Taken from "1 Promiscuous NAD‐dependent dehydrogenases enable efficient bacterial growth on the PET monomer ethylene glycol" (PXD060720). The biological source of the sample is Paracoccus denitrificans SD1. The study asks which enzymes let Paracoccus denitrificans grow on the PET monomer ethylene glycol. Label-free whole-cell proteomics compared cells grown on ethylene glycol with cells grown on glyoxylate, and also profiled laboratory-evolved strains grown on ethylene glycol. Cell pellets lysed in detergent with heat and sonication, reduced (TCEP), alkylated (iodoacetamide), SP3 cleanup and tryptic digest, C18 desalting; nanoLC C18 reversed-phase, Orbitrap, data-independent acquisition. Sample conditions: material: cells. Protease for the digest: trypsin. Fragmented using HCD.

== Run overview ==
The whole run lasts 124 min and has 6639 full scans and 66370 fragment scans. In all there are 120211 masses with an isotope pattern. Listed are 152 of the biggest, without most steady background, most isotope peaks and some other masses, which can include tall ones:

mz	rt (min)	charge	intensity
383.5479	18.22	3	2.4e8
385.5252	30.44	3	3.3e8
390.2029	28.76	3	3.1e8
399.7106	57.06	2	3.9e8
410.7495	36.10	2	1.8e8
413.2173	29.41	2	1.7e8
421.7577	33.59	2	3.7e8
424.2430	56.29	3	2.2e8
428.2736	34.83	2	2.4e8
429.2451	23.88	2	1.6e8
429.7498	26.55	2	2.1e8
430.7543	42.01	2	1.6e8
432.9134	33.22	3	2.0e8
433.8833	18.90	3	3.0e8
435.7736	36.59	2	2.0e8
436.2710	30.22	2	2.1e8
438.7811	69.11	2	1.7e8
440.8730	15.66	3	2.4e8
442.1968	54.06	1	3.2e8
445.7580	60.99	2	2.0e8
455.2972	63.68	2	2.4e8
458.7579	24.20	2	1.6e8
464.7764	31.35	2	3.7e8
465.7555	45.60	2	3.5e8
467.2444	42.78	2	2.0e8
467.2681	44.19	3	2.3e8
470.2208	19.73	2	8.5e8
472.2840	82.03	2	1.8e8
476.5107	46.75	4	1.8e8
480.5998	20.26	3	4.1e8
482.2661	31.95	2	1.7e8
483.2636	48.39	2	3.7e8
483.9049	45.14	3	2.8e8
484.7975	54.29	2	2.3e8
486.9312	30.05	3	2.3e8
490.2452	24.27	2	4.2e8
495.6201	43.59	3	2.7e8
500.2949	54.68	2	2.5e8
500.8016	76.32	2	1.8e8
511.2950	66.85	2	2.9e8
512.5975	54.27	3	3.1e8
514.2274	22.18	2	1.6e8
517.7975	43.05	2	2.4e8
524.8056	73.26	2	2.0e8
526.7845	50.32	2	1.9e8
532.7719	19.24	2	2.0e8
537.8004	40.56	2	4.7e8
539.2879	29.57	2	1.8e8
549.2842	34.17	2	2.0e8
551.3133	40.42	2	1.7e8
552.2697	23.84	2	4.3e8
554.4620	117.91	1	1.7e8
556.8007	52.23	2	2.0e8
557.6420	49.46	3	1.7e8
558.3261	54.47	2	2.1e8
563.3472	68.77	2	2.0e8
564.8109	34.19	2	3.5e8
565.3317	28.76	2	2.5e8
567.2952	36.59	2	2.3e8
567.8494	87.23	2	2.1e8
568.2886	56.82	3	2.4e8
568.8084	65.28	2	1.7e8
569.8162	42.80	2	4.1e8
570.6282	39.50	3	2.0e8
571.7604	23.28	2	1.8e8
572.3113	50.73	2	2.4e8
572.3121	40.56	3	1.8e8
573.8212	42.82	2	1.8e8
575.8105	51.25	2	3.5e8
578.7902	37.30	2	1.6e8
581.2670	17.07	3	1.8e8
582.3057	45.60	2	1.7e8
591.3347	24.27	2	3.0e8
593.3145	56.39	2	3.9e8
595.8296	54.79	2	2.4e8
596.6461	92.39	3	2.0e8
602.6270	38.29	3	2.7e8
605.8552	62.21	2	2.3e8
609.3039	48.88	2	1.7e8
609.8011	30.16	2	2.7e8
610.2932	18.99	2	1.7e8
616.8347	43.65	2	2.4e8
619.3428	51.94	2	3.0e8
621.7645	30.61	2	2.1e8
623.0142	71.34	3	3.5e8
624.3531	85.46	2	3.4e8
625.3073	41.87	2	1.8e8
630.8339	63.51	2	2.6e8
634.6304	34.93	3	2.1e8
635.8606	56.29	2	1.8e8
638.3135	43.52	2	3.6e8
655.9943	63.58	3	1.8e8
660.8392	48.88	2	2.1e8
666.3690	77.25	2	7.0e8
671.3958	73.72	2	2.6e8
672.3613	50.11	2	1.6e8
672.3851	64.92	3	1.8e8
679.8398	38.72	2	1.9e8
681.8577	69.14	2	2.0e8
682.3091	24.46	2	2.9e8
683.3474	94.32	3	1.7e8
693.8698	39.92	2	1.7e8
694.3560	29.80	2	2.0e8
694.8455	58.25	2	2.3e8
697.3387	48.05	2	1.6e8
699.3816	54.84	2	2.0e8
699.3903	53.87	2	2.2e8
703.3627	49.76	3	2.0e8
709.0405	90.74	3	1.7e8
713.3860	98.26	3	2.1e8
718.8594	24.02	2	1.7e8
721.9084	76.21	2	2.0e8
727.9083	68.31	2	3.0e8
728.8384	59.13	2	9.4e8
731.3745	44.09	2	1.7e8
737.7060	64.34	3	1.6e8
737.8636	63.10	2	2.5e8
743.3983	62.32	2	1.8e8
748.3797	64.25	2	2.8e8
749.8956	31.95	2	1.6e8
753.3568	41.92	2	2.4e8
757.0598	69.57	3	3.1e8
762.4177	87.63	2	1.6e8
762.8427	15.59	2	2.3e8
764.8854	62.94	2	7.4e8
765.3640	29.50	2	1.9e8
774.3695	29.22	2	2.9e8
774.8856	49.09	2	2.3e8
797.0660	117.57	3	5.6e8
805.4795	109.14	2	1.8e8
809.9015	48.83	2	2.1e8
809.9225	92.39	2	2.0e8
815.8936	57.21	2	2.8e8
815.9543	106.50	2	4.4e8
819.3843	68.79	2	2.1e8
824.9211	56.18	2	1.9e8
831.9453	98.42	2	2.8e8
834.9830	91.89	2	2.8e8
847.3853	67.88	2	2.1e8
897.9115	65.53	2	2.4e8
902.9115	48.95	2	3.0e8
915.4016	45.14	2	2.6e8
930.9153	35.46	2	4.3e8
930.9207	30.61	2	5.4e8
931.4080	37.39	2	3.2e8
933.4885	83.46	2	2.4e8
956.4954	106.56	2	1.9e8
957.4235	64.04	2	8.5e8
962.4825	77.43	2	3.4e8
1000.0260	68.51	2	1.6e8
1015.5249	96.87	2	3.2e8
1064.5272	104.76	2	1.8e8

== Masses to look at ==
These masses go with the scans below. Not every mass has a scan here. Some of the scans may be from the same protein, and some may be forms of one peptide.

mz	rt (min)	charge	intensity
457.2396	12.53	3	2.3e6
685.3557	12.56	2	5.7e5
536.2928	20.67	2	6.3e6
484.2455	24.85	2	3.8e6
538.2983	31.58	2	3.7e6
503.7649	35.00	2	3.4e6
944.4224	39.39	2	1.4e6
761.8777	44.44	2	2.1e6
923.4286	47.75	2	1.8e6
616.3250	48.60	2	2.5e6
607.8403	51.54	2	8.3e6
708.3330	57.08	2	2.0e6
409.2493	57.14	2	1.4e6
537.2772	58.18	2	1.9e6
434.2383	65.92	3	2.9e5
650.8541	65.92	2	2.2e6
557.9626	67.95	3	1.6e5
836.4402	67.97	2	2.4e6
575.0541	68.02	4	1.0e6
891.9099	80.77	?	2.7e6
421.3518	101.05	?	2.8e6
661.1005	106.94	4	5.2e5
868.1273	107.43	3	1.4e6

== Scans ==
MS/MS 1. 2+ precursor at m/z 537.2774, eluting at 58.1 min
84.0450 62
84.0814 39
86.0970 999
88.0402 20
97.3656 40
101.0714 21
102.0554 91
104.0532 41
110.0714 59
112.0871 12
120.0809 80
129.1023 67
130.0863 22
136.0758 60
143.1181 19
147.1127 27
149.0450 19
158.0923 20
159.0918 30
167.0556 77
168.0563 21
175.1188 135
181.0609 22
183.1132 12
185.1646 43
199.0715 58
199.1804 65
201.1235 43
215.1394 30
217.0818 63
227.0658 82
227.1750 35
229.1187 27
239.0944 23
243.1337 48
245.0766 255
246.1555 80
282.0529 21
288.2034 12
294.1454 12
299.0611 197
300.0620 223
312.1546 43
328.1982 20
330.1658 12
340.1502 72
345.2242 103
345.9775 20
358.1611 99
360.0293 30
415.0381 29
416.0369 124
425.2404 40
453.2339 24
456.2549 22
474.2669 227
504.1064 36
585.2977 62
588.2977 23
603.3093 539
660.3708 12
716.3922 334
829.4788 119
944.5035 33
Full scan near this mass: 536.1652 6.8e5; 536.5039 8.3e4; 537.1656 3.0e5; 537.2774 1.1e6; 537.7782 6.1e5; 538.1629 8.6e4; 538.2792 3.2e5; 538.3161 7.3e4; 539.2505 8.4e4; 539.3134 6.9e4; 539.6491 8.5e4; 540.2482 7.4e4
Proposed sequence: EDLLEEVAR
Est. probability: 0.99
Alternative assignments: n/a
Protein: Transcriptional regulator, TetR family (Pden_2847, A1B5Y7)
Ion assignments:
y1 175.1188
y2 246.1555
y3 345.2242
y4 474.2669
y5 603.3093
y6 716.3922
y7 829.4788
y8 944.5035
b2 245.0766
b3 358.1611
y1-NH3 158.0923
y3-NH3 328.1982
y4-H2O 456.2549
y5-H2O 585.2977
b2-H2O 227.0658
b3-H2O 340.1502
b4-H2O 453.2339
a1 102.0554
a2 217.0818
a3 330.1658
internal LL-CO 199.1804
internal DL-CO 201.1235
internal LE-CO 215.1394
internal LL 227.1750
internal DL 229.1187
internal LE 243.1337
imm E-H2O 84.0450
imm L/I 86.0970
imm D 88.0402
imm R-NH3 112.0871

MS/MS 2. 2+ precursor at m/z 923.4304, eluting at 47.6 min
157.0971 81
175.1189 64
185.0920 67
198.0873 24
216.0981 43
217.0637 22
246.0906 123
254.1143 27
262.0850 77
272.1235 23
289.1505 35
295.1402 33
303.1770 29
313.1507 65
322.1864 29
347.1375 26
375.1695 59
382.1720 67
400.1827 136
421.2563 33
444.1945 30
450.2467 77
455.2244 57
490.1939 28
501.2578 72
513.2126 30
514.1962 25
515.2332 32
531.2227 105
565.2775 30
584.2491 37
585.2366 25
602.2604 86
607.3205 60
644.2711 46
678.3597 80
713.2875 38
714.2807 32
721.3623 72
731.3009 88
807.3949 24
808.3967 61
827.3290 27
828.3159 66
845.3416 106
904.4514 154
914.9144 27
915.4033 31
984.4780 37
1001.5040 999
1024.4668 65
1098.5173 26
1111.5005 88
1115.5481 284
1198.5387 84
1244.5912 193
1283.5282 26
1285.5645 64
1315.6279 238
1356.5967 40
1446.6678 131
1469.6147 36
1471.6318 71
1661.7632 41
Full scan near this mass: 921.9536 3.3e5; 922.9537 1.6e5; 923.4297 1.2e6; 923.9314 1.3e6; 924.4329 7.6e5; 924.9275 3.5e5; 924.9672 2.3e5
Proposed sequence: SPSQMAENPPEAGEVFR
Est. probability: 0.90
Alternative assignments: n/a
Protein: Cytochrome c-type biogenesis protein CcmE (ccmE, A1B946)
Ion assignments:
y1 175.1189
y2 322.1864
y3 421.2563
y5 607.3205
y6 678.3597
y7 807.3949
y8 904.4514
y9 1001.5040
y9++ 501.2578
y10 1115.5481
y11 1244.5912
y12 1315.6279
y13 1446.6678
y15 1661.7632
b2 185.0920
b3 272.1235
b4 400.1827
b5 531.2227
b6 602.2604
b7 731.3009
b8 845.3416
y9-NH3 984.4780
y10-NH3 1098.5173
b3-H2O 254.1143
b4-H2O 382.1720
b5-H2O 513.2126
b5-NH3 514.1962
b6-H2O 584.2491
b6-NH3 585.2366
b7-H2O 713.2875
b7-NH3 714.2807
b8-H2O 827.3290
b8-NH3 828.3159
a2 157.0971
parent-NH3++ 914.9144
internal SQ-H2O 198.0873
internal SQ 216.0981
internal PSQ-H2O 295.1402
internal PSQ 313.1507
internal SQM 347.1375
internal PSQM 444.1945
internal PSQMAE 644.2711

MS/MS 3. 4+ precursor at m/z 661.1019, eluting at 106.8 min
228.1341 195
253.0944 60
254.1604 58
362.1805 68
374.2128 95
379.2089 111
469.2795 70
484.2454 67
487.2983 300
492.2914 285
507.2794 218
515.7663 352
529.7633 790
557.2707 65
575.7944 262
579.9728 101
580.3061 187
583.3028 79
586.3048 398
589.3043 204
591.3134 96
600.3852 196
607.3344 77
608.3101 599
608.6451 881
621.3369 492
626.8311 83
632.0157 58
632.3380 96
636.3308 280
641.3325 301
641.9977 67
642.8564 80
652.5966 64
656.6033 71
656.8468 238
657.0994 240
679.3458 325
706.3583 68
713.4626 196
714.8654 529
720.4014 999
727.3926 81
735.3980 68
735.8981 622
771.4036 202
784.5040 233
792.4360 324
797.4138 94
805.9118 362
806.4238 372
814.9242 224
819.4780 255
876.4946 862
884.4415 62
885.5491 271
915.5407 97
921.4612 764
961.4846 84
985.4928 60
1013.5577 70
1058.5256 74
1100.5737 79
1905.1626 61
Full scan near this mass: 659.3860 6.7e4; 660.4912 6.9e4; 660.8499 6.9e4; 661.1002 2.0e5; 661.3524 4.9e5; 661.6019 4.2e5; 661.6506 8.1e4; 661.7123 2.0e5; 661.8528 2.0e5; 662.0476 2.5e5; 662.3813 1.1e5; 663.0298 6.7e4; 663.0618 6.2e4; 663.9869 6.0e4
Proposed sequence: RPPPGMVADHIWALSHGVVELFGR
Est. probability: 0.99
Alternative assignments: n/a
Protein: Transcriptional regulator, TetR family (Pden_2847, A1B5Y7)
Ion assignments:
y3 379.2089
y4 492.2914
y5 621.3369
y6 720.4014
y7 819.4780
y8 876.4946
y9 1013.5577
y9++ 507.2794
y10 1100.5737
y11++ 607.3344
y12++ 642.8564
y13++ 735.8981
y14++ 792.4360
b2 254.1604
b6 636.3308
b7 735.3980
b8 806.4238
b9 921.4612
b10 1058.5256
b10++ 529.7633
b11++ 586.3048
b12++ 679.3458
b13++ 714.8654
b14++ 771.4036
b15++ 814.9242
b16+++ 589.3043
b17+++ 608.3101
b18++ 961.4846
b18+++ 641.3325
y3-NH3 362.1805
y13-NH3++ 727.3926
b13-NH3++ 706.3583
b15-H2O++ 805.9118
parent-H2O++++ 656.6033
parent-NH3++++ 656.8468
internal DH 253.0944
b17+++ isotope 608.6451
parent-NH3++++ isotope 657.0994

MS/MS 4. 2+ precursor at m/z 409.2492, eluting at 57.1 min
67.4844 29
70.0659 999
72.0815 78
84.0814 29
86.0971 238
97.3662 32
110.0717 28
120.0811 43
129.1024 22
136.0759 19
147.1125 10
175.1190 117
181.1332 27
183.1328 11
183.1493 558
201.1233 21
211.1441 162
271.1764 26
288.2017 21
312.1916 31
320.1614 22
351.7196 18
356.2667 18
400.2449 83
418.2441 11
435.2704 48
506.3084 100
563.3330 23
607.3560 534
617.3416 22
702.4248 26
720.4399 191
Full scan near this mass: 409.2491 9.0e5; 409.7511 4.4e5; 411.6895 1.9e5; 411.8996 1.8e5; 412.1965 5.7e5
Proposed sequence: PLTAFLR
Est. probability: 0.99
Alternative assignments: n/a
Protein: Transcriptional regulator, TetR family (Pden_2847, A1B5Y7)
Ion assignments:
y1 175.1190
y2 288.2017
y3 435.2704
y4 506.3084
y5 607.3560
y6 720.4399
b2 211.1441
b3 312.1916
y2-NH3 271.1764
y3-NH3 418.2441
y6-H2O 702.4248
y6-H2O++ 351.7196
a2 183.1493
parent-H2O++ 400.2449
internal TAF 320.1614
imm P 70.0659
imm L/I 86.0971
imm F 120.0811

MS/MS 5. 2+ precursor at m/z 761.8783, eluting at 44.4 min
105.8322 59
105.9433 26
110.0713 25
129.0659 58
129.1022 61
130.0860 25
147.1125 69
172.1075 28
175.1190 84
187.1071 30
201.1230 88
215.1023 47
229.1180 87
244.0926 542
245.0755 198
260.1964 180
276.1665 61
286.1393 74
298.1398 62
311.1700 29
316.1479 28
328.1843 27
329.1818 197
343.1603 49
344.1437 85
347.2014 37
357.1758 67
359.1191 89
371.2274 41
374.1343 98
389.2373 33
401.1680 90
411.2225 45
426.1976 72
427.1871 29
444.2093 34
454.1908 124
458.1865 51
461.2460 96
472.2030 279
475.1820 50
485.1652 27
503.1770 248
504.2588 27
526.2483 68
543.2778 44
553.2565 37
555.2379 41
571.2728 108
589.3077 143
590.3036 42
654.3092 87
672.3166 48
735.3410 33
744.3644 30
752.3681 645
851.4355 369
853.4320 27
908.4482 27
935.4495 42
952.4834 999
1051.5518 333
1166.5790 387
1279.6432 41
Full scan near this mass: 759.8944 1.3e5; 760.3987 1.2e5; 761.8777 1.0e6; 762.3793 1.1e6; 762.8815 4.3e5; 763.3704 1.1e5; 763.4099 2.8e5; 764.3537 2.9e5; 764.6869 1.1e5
Proposed sequence: AGDLDVTVYQNATR
Est. probability: 0.99
Alternative assignments: n/a
Protein: Monosaccharide ABC transporter substrate-binding protein, CUT2 family (Pden_1681, A1B2N4)
Ion assignments:
y1 175.1190
y2 276.1665
y3 347.2014
y4 461.2460
y5 589.3077
y6 752.3681
y7 851.4355
y8 952.4834
y9 1051.5518
y10 1166.5790
b2 129.0659
b3 244.0926
b4 357.1758
b5 472.2030
b6 571.2728
b7 672.3166
y6-NH3 735.3410
y8-NH3 935.4495
b5-H2O 454.1908
b6-H2O 553.2565
b7-H2O 654.3092
a4 329.1818
a5 444.2093
a6 543.2778
internal DV-CO 187.1071
internal VT 201.1230
internal DV 215.1023
internal DL 229.1180
internal GDL 286.1393
internal DVT-H2O 298.1398
internal DVT 316.1479
internal LDV 328.1843
internal DLD 344.1437
internal GDLD 401.1680

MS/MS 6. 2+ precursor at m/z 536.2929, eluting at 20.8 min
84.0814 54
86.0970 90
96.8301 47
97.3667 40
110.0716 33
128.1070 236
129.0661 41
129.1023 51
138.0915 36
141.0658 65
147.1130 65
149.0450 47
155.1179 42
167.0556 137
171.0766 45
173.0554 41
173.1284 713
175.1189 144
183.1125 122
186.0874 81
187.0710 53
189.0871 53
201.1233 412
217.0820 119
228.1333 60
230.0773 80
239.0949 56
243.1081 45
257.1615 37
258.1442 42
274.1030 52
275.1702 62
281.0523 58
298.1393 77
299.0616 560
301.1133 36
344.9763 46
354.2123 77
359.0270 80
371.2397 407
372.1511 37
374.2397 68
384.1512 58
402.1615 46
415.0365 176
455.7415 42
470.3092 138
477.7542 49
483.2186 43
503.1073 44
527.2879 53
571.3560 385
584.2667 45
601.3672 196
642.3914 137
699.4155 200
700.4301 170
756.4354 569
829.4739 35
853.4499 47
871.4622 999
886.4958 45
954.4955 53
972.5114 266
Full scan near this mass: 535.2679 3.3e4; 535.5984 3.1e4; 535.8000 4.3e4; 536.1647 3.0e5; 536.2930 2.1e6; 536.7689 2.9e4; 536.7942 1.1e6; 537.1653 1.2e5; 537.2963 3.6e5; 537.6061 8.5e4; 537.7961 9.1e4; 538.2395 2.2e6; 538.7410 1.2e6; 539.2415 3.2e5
Proposed sequence: VTDGGATVPVR
Est. probability: 0.99
Alternative assignments: n/a
Protein: Cytochrome c-type biogenesis protein CcmE (ccmE, A1B946)
Ion assignments:
y1 175.1189
y3 371.2397
y4 470.3092
y5 571.3560
y6 642.3914
y7 699.4155
y8 756.4354
y9 871.4622
y10 972.5114
b2 201.1233
y2-NH3 257.1615
y3-NH3 354.2123
y9-H2O 853.4499
y10-H2O 954.4955
y10-H2O++ 477.7542
b2-H2O 183.1125
b3-H2O 298.1393
b6-H2O 483.2186
b7-H2O 584.2667
a2 173.1284
parent-H2O++ 527.2879
internal GA 129.0661
internal DG 173.0554
internal GGA 186.0874
internal TD-CO 189.0871
internal TD 217.0820
internal DGG 230.0773
internal TDG 274.1030
internal DGGA 301.1133

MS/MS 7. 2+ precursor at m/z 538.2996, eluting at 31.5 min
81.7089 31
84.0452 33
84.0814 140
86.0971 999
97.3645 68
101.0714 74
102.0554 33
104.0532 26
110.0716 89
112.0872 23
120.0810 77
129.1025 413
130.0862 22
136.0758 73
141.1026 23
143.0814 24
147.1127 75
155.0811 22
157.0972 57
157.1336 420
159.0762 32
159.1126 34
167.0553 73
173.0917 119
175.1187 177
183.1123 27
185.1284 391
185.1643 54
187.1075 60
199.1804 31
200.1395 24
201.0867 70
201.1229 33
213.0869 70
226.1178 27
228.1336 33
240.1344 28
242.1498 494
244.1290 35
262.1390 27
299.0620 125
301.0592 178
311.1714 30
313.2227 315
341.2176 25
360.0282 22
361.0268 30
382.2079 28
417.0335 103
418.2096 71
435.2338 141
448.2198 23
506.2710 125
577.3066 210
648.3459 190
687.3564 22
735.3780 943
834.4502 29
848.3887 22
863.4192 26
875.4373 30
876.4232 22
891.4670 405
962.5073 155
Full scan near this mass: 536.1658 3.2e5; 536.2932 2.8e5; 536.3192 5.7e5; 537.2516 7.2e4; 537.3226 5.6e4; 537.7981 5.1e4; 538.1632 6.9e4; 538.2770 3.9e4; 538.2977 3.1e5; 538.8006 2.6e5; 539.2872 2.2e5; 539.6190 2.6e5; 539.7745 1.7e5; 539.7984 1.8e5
Proposed sequence: LAGVSAAAPYR
Est. probability: 0.99
Alternative assignments: n/a
Protein: Transcriptional regulator, TetR family (Pden_2847, A1B5Y7)
Ion assignments:
y1 175.1187
y3 435.2338
y4 506.2710
y5 577.3066
y6 648.3459
y7 735.3780
y8 834.4502
y9 891.4670
y10 962.5073
b2 185.1284
b3 242.1498
b4 341.2176
y3-NH3 418.2096
a2 157.1336
a4 313.2227
internal GV-CO 129.1025
internal AA 143.0814
internal GV 157.0972
internal SA 159.0762
internal VS-CO 159.1126
internal VS 187.1075
internal GVS-H2O 226.1178
internal AGV 228.1336
internal AAP 240.1344
internal GVS 244.1290
internal AAAP 311.1714
imm L/I 86.0971
imm R-NH3 112.0872
imm Y 136.0758

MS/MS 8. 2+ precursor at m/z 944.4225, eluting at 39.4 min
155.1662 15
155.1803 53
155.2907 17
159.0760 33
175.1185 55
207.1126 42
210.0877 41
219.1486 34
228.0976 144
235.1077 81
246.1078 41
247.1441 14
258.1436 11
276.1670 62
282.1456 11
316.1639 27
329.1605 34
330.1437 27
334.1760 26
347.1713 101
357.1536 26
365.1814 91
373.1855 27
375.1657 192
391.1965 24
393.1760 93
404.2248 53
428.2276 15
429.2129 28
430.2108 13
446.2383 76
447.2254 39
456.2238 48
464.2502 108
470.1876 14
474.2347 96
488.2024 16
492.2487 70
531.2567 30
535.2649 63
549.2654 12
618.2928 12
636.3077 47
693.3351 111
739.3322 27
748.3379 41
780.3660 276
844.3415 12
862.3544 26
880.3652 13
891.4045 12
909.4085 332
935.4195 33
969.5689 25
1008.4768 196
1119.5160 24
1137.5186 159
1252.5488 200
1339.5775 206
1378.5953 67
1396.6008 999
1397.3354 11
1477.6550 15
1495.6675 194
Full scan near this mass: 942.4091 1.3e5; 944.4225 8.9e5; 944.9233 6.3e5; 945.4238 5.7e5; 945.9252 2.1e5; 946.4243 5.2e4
Proposed sequence: GTSFVGSDEVESGTMQTR
Est. probability: 0.99
Alternative assignments: n/a
Protein: Monosaccharide ABC transporter substrate-binding protein, CUT2 family (Pden_1681, A1B2N4)
Ion assignments:
y1 175.1185
y2 276.1670
y3 404.2248
y4 535.2649
y6 693.3351
y7 780.3660
y8 909.4085
y9 1008.4768
y10 1137.5186
y12 1339.5775
y13 1396.6008
y14 1495.6675
y14++ 748.3379
b2 159.0760
b3 246.1078
b4 393.1760
b5 492.2487
b6 549.2654
b9 880.3652
y8-H2O 891.4045
y10-H2O 1119.5160
y13-H2O 1378.5953
y14-H2O 1477.6550
y14-H2O++ 739.3322
b3-H2O 228.0976
b4-H2O 375.1657
b5-H2O 474.2347
b6-H2O 531.2567
b7-H2O 618.2928
b9-H2O 862.3544
a4 365.1814
a5 464.2502
parent-H2O++ 935.4195
internal SF-CO 207.1126
internal FV-CO 219.1486
internal SF 235.1077
internal FV 247.1441
internal SFV-H2O 316.1639
internal SFV 334.1760
internal SFVG 391.1965

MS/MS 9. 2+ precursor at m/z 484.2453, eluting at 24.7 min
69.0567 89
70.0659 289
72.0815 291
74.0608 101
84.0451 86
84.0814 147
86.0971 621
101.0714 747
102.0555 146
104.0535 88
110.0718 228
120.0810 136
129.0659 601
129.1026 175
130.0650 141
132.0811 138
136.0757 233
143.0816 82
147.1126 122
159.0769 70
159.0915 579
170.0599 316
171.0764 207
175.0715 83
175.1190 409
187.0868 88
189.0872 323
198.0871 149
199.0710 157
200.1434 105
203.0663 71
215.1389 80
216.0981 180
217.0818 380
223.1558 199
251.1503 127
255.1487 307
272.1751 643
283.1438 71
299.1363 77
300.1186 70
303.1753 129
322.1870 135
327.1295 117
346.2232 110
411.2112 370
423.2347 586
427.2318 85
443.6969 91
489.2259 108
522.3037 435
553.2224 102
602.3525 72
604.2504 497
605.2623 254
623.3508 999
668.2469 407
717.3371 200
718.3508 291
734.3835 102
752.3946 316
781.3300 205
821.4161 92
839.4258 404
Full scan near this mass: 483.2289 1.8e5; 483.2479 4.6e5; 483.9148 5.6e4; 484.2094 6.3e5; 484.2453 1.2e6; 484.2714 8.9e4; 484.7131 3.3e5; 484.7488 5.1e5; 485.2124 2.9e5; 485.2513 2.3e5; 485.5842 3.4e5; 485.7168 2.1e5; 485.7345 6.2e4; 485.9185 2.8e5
Proposed sequence: GASETVTFR
Est. probability: 0.99
Alternative assignments: n/a
Protein: Cytochrome c-type biogenesis protein CcmE (ccmE, A1B946)
Ion assignments:
y1 175.1190
y2 322.1870
y3 423.2347
y4 522.3037
y5 623.3508
y6 752.3946
y7 839.4258
b2 129.0659
b3 216.0981
y5-H2O++ 303.1753
y6-H2O 734.3835
y7-H2O 821.4161
y7-H2O++ 411.2112
b3-H2O 198.0871
b4-H2O 327.1295
a2 101.0714
internal AS 159.0769
internal SE-CO 189.0872
internal SE-H2O 199.0710
internal SE 217.0818
imm V 72.0815
imm T 74.0608
imm E-H2O 84.0451
imm E 102.0555
imm F 120.0810

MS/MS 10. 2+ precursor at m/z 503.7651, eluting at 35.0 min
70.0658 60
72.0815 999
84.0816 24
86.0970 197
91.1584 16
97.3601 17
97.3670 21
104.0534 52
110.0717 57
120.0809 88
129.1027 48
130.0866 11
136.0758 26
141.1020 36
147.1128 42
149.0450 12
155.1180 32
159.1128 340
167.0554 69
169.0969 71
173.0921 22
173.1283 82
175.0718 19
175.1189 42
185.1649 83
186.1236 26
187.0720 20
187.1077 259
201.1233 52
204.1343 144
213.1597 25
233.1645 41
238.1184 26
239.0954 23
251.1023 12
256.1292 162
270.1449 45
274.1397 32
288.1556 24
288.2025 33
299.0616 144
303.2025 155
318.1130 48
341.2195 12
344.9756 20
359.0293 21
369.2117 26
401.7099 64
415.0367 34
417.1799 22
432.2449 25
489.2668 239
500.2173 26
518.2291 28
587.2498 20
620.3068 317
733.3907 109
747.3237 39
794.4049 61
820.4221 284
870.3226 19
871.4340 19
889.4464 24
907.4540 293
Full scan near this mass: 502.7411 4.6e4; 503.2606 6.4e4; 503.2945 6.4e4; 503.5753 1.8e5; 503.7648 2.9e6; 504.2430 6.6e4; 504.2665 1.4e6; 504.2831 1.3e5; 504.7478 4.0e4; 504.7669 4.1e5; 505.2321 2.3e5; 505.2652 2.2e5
Proposed sequence: VSSLMGEVGK
Est. probability: 0.99
Alternative assignments: n/a
Protein: Sec-independent protein translocase protein TatA (tatA, A1B0H4)
Ion assignments:
y1 147.1128
y2 204.1343
y3 303.2025
y4 432.2449
y5 489.2668
y6 620.3068
y7 733.3907
y8 820.4221
y9 907.4540
b2 187.1077
b3 274.1397
y1-H2O 129.1027
y1-NH3 130.0866
y2-H2O 186.1236
y8-H2O++ 401.7099
y9-H2O 889.4464
b2-H2O 169.0969
b3-H2O 256.1292
b4-H2O 369.2117
a2 159.1128
internal SL-CO 173.1283
internal SS 175.0718
internal GE 187.0720
internal SL 201.1233
internal SSL-H2O 270.1449
internal SSL 288.1556
internal MGE 318.1130
internal MGEV 417.1799
imm V 72.0815
imm K-NH3 84.0816
imm L/I 86.0970
imm M 104.0534

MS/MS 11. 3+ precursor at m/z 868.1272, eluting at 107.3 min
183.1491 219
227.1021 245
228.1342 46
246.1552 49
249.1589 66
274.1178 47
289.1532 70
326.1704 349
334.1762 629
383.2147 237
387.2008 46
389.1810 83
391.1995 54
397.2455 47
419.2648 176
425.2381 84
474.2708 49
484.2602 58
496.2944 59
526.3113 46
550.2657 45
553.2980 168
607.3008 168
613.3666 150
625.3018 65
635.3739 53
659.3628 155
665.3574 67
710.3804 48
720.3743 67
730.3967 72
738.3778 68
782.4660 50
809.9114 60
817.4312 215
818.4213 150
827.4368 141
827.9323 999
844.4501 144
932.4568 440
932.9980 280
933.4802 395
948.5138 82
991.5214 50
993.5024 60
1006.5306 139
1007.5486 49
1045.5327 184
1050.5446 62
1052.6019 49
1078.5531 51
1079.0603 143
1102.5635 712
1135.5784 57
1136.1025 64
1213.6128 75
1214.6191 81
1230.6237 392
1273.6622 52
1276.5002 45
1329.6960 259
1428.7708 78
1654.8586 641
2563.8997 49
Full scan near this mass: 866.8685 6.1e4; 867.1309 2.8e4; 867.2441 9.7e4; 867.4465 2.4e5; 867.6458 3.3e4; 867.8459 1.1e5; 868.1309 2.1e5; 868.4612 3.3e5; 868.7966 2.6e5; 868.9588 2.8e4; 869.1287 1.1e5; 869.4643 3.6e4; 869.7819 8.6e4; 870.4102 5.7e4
Proposed sequence: unidentified

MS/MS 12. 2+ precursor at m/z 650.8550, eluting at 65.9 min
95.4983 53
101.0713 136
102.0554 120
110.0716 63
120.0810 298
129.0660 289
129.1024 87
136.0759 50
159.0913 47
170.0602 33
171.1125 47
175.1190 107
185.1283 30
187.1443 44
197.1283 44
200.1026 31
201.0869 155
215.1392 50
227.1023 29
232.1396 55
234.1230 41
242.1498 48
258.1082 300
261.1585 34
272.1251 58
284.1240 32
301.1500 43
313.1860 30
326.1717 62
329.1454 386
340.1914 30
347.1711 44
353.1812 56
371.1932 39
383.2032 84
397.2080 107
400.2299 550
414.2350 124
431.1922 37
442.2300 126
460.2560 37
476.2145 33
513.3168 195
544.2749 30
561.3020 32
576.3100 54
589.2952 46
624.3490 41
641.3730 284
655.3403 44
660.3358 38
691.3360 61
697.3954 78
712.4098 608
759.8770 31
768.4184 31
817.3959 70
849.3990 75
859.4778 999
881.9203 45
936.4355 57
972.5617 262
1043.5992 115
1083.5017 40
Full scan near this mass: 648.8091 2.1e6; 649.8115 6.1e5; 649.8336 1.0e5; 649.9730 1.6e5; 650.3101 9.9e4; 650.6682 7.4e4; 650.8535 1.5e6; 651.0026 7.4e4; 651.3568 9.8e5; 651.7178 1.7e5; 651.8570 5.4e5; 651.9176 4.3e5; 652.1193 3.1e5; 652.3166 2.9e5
Proposed sequence: GAEALFAQLPAGR
Est. probability: 0.99
Alternative assignments: n/a
Protein: Transcriptional regulator, TetR family (Pden_2847, A1B5Y7)
Ion assignments:
y1 175.1190
y2 232.1396
y4 400.2299
y5 513.3168
y6 641.3730
y7 712.4098
y8 859.4778
y9 972.5617
y10 1043.5992
b2 129.0660
b3 258.1082
b4 329.1454
b5 442.2300
b6 589.2952
b7 660.3358
y4-NH3 383.2032
y6-NH3 624.3490
a2 101.0713
a4 301.1500
a5 414.2350
a6 561.3020
internal AL 185.1283
internal AQ 200.1026
internal AE 201.0869
internal QL 242.1498
internal LF 261.1585
internal AEA 272.1251
internal AQL 313.1860
internal FAQ 347.1711
internal LFAQ 460.2560
imm E 102.0554
imm F 120.0810
Likely also present: IEGAANVLVFSGTDSASGVR, 3+, precursor 650.67. Ions: b4 371.1932, y6 576.3100, b7 655.3403, y7 691.3360, y10 936.4355, y11 1083.5017

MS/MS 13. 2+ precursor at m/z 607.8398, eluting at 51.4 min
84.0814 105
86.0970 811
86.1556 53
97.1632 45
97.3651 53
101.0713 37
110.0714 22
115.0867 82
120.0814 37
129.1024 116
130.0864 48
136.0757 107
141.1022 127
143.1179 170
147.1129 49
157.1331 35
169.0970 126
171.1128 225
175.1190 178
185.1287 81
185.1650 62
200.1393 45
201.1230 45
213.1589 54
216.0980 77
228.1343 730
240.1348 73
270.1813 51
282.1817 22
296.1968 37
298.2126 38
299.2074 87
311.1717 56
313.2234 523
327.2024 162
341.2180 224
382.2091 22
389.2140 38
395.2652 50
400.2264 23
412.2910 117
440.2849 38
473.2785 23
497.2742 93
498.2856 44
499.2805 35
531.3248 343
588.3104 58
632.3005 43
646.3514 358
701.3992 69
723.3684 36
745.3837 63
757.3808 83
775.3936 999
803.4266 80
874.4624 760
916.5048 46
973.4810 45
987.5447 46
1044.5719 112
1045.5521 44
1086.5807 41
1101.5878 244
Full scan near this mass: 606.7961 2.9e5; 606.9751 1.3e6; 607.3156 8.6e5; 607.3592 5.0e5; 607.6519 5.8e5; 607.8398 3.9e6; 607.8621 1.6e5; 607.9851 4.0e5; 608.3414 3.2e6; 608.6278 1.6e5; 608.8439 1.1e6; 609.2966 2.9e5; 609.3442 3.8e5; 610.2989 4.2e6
Proposed sequence: LGGLVEDGSLVR
Est. probability: 0.99
Alternative assignments: n/a
Protein: Cytochrome c-type biogenesis protein CcmE (ccmE, A1B946)
Ion assignments:
y1 175.1190
y5 531.3248
y6 646.3514
y7 775.3936
y8 874.4624
y9 987.5447
y10 1044.5719
y11 1101.5878
b2 171.1128
b3 228.1343
b4 341.2180
b5 440.2849
y7-H2O 757.3808
b8-H2O 723.3684
a2 143.1179
a3 200.1393
a4 313.2234
a5 412.2910
internal LV-CO 185.1650
internal SL 201.1230
internal LV 213.1589
internal GLV 270.1813
internal GGLV 327.2024
imm L/I 86.0970

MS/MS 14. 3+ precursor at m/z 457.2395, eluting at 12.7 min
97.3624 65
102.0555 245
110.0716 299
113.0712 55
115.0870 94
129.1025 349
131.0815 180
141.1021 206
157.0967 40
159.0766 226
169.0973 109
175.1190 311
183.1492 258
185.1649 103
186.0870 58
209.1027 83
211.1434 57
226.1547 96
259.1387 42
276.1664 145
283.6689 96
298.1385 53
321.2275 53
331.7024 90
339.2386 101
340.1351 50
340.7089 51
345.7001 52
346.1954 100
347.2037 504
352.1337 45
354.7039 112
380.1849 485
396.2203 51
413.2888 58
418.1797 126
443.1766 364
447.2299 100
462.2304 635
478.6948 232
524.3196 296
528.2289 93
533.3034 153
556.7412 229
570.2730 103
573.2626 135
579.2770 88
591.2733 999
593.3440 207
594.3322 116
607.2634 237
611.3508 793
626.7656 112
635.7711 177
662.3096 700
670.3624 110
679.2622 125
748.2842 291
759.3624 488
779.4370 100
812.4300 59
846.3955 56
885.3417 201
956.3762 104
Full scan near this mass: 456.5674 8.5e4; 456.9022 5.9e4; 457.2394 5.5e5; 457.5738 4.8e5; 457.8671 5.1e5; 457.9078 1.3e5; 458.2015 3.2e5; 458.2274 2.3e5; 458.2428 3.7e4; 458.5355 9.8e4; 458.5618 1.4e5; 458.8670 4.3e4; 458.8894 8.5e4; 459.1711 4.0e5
Proposed sequence: KPIGQSPAEDATR
Est. probability: 0.99
Alternative assignments: n/a
Protein: Sec-independent protein translocase protein TatA (tatA, A1B0H4)
Ion assignments:
y1 175.1190
y2 276.1664
y3 347.2037
y4 462.2304
y5 591.2733
y6 662.3096
y7 759.3624
y7++ 380.1849
y8 846.3955
b2 226.1547
b3 339.2386
b5 524.3196
b6 611.3508
b7++ 354.7039
b8 779.4370
y2-NH3 259.1387
y5-H2O 573.2626
b3-H2O 321.2275
b6-H2O 593.3440
b7-H2O++ 345.7001
b7-NH3++ 346.1954
internal PA-CO 141.1021
internal PA 169.0973
internal PI-CO 183.1492
internal GQ 186.0870
internal PI 211.1434
internal PAE 298.1385
imm E 102.0555

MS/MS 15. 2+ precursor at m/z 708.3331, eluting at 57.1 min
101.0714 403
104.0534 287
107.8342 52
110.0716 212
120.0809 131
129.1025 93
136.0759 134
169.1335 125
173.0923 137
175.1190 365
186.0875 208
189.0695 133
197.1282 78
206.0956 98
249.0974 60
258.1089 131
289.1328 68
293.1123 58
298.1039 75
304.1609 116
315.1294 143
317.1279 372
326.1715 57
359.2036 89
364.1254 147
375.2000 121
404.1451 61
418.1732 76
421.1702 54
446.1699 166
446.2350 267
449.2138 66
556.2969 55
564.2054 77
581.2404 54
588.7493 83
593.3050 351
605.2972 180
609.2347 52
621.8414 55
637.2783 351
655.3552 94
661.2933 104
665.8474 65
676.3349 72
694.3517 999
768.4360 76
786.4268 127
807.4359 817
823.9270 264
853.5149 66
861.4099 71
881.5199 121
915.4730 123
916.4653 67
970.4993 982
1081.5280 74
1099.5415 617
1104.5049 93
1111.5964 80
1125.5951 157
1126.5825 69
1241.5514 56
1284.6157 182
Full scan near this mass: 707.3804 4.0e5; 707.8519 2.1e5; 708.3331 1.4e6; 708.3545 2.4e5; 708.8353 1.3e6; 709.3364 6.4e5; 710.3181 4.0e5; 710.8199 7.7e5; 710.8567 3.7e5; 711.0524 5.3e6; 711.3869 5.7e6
Proposed sequence: MGQEYLTFAAER
Est. probability: 0.99
Alternative assignments: n/a
Protein: Transcriptional regulator, TetR family (Pden_2847, A1B5Y7)
Ion assignments:
y1 175.1190
y2 304.1609
y3 375.2000
y4 446.2350
y5 593.3050
y6 694.3517
y7 807.4359
y8 970.4993
y9 1099.5415
y11 1284.6157
b2 189.0695
b3 317.1279
b4 446.1699
b5 609.2347
b11 1241.5514
y6-H2O 676.3349
y9-H2O 1081.5280
y10-H2O++ 605.2972
a3 289.1328
a4 418.1732
a5 581.2404
internal GQ 186.0875
internal QE 258.1089
internal EY 293.1123
internal GQE 315.1294
internal QEY 421.1702
imm Q 101.0714
imm M 104.0534
imm F 120.0809
imm Y 136.0759
Likely also present: RAALNEIIHDQSLPMEER, 3+, precursor 708.03. Ions: b6 655.3552, y5 661.2933, b7 768.4360, y7 861.4099, b8 881.5199, y9 1104.5049

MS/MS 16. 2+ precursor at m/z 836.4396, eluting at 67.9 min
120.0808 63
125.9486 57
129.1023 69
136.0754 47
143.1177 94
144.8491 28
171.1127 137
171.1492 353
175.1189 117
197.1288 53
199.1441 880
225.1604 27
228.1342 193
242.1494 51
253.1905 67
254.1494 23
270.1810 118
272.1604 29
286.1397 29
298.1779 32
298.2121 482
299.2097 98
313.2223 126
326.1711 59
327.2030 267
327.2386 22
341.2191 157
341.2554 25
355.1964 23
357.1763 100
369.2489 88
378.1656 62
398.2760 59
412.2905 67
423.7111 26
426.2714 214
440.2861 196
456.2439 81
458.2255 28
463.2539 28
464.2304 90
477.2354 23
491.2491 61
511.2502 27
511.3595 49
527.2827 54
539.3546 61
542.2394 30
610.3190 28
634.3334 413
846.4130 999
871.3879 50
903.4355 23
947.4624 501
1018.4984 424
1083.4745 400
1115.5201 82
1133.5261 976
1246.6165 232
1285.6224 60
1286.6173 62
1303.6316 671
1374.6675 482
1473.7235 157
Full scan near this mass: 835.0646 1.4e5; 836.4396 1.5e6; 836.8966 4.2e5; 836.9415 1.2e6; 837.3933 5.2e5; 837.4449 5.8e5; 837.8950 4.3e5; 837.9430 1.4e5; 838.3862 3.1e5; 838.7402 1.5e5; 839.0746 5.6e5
Proposed sequence: VVVAGIDATPDGLSAMR
Est. probability: 0.99
Alternative assignments: n/a
Protein: Monosaccharide ABC transporter substrate-binding protein, CUT2 family (Pden_1681, A1B2N4)
Ion assignments:
y1 175.1189
y4 464.2304
y6 634.3334
y8 846.4130
y8++ 423.7111
y9 947.4624
y10 1018.4984
y11 1133.5261
y12 1246.6165
y13 1303.6316
y14 1374.6675
y15 1473.7235
b2 199.1441
b3 298.2121
b4 369.2489
b5 426.2714
b6 539.3546
y11-H2O 1115.5201
y13-H2O 1285.6224
a2 171.1492
a4 341.2554
a5 398.2760
a6 511.3595
internal VA-CO 143.1177
internal VA 171.1127
internal VAG 228.1342
internal AGI 242.1494
internal LSA-H2O 254.1494
internal VVA 270.1810
internal LSA 272.1604
internal GID 286.1397
internal VVAG 327.2030
internal VAGI 341.2191
internal AGID 357.1763
y13-H2O isotope 1286.6173

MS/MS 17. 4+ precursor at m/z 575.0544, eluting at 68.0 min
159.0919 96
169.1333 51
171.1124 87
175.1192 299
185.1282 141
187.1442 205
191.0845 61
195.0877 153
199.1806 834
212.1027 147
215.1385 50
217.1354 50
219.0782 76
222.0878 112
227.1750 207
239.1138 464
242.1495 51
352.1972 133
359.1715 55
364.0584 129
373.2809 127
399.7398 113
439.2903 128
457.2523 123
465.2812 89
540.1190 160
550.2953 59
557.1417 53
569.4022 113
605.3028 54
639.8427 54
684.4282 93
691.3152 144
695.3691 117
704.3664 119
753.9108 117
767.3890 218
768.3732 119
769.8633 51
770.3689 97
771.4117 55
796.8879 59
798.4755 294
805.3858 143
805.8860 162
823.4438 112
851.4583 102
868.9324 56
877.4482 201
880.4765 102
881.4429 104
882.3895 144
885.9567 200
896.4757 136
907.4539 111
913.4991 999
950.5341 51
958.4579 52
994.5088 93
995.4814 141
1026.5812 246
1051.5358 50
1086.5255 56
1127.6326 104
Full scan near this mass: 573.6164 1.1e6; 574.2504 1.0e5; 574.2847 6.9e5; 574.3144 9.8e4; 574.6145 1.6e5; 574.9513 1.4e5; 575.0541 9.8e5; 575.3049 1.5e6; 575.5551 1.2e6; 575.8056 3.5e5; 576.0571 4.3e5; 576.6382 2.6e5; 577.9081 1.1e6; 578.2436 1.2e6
Proposed sequence: no confident match

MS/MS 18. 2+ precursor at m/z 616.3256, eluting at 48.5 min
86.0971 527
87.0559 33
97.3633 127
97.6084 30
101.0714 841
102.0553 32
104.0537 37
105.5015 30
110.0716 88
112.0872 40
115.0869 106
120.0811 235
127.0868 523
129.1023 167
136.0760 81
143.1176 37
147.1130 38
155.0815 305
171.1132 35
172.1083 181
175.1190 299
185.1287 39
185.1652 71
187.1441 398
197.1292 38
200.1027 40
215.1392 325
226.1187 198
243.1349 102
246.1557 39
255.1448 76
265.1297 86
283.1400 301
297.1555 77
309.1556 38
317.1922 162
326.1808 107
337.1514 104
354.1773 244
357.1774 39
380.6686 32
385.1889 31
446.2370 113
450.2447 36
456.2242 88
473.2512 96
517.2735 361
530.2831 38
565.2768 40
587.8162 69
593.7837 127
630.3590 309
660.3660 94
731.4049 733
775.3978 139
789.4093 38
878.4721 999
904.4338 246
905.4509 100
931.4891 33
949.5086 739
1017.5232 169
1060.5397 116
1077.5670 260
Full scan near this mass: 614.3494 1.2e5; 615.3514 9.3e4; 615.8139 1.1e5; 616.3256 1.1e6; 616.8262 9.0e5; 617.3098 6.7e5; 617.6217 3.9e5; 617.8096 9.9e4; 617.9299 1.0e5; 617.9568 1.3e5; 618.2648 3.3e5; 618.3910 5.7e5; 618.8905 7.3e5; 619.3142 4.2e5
Proposed sequence: GPQAFTLAEAAR
Est. probability: 0.99
Alternative assignments: n/a
Protein: Transcriptional regulator, TetR family (Pden_2847, A1B5Y7)
Ion assignments:
y1 175.1190
y2 246.1557
y3 317.1922
y4 446.2370
y5 517.2735
y6 630.3590
y7 731.4049
y8 878.4721
y9 949.5086
y10 1077.5670
y11++ 587.8162
b2 155.0815
b3 283.1400
b4 354.1773
y10-NH3 1060.5397
y10-H2O++ 530.2831
b3-H2O 265.1297
b4-NH3 337.1514
a2 127.0868
a3 255.1448
a4 326.1808
internal QA-CO 172.1083
internal LA 185.1287
internal QA 200.1027
internal PQ 226.1187
internal PQA 297.1555
imm L/I 86.0971
imm Q 101.0714
imm E 102.0553
imm R-NH3 112.0872
imm F 120.0811
Likely also present: TLIEDGLVESR, 2+, precursor 616.33. Ions: b2 215.1392, y6 660.3660, y7 775.3978, y8 904.4338, y9 1017.5232

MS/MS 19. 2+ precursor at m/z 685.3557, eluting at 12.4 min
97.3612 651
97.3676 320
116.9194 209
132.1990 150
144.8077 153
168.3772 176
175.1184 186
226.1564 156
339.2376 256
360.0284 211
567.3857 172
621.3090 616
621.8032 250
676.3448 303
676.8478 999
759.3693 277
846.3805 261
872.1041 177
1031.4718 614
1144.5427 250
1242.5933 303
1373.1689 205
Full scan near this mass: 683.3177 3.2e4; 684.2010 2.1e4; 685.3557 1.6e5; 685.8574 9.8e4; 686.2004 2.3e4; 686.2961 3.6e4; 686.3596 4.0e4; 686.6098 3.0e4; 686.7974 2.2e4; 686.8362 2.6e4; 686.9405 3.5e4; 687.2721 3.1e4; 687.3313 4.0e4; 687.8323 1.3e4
Same neutral mass as scan 14, at another charge and at about the same time. Shared peaks include scan 14's b2, b3, y1, y7 and y8.
Proposed sequence: KPIGQSPAEDATR
Est. probability: 0.99
Alternative assignments: n/a
Protein: Sec-independent protein translocase protein TatA (tatA, A1B0H4)
Ion assignments:
y1 175.1184
y7 759.3693
y8 846.3805
y10 1031.4718
y11 1144.5427
y12++ 621.3090
b2 226.1564
b3 339.2376
parent-H2O++ 676.3448
parent-NH3++ 676.8478

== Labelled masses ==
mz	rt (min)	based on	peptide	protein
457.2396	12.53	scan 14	KPIGQSPAEDATR	tatA
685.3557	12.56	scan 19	KPIGQSPAEDATR	tatA
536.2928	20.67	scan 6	VTDGGATVPVR	ccmE
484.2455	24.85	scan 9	GASETVTFR	ccmE
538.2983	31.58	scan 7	LAGVSAAAPYR	Transcriptional regulator, TetR family (A1B5Y7)
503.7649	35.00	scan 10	VSSLMGEVGK	tatA
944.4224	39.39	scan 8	GTSFVGSDEVESGTMQTR	Monosaccharide ABC transporter substrate-binding protein, CUT2 family (A1B2N4)
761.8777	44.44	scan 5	AGDLDVTVYQNATR	Monosaccharide ABC transporter substrate-binding protein, CUT2 family (A1B2N4)
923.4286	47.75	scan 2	SPSQMAENPPEAGEVFR	ccmE
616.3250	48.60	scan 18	GPQAFTLAEAAR	Transcriptional regulator, TetR family (A1B5Y7)
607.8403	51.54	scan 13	LGGLVEDGSLVR	ccmE
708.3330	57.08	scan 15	MGQEYLTFAAER	Transcriptional regulator, TetR family (A1B5Y7)
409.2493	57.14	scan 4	PLTAFLR	Transcriptional regulator, TetR family (A1B5Y7)
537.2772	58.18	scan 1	EDLLEEVAR	Transcriptional regulator, TetR family (A1B5Y7)
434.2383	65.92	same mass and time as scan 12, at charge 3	GAEALFAQLPAGR	Transcriptional regulator, TetR family (A1B5Y7)
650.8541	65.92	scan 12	GAEALFAQLPAGR	Transcriptional regulator, TetR family (A1B5Y7)
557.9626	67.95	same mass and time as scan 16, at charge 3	VVVAGIDATPDGLSAMR	Monosaccharide ABC transporter substrate-binding protein, CUT2 family (A1B2N4)
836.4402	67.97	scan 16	VVVAGIDATPDGLSAMR	Monosaccharide ABC transporter substrate-binding protein, CUT2 family (A1B2N4)
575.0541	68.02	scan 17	unknown	-
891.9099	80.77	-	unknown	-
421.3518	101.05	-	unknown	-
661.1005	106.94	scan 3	RPPPGMVADHIWALSHGVVELFGR	Transcriptional regulator, TetR family (A1B5Y7)
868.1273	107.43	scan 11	unknown	-

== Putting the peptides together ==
- Scans 1, 3, 4, 7, 12, 15 and 18: 7 peptides of Transcriptional regulator, TetR family (Pden_2847, A1B5Y7). These scans cover residues 27-49, 55-63, 84-102 and 136-172 of its 203 residues.
- Scans 2, 6, 9 and 13: 4 peptides of Cytochrome c-type biogenesis protein CcmE (ccmE, A1B946). These scans cover residues 40-88 of its 147 residues.
- Scans 5, 8 and 16: 3 peptides of Monosaccharide ABC transporter substrate-binding protein, CUT2 family (Pden_1681, A1B2N4). These scans cover residues 121-138 and 238-268 of its 306 residues.
- Scans 10, 14 and 19: 2 peptides of Sec-independent protein translocase protein TatA (tatA, A1B0H4). These scans cover residues 26-35 and 60-72 of its 92 residues.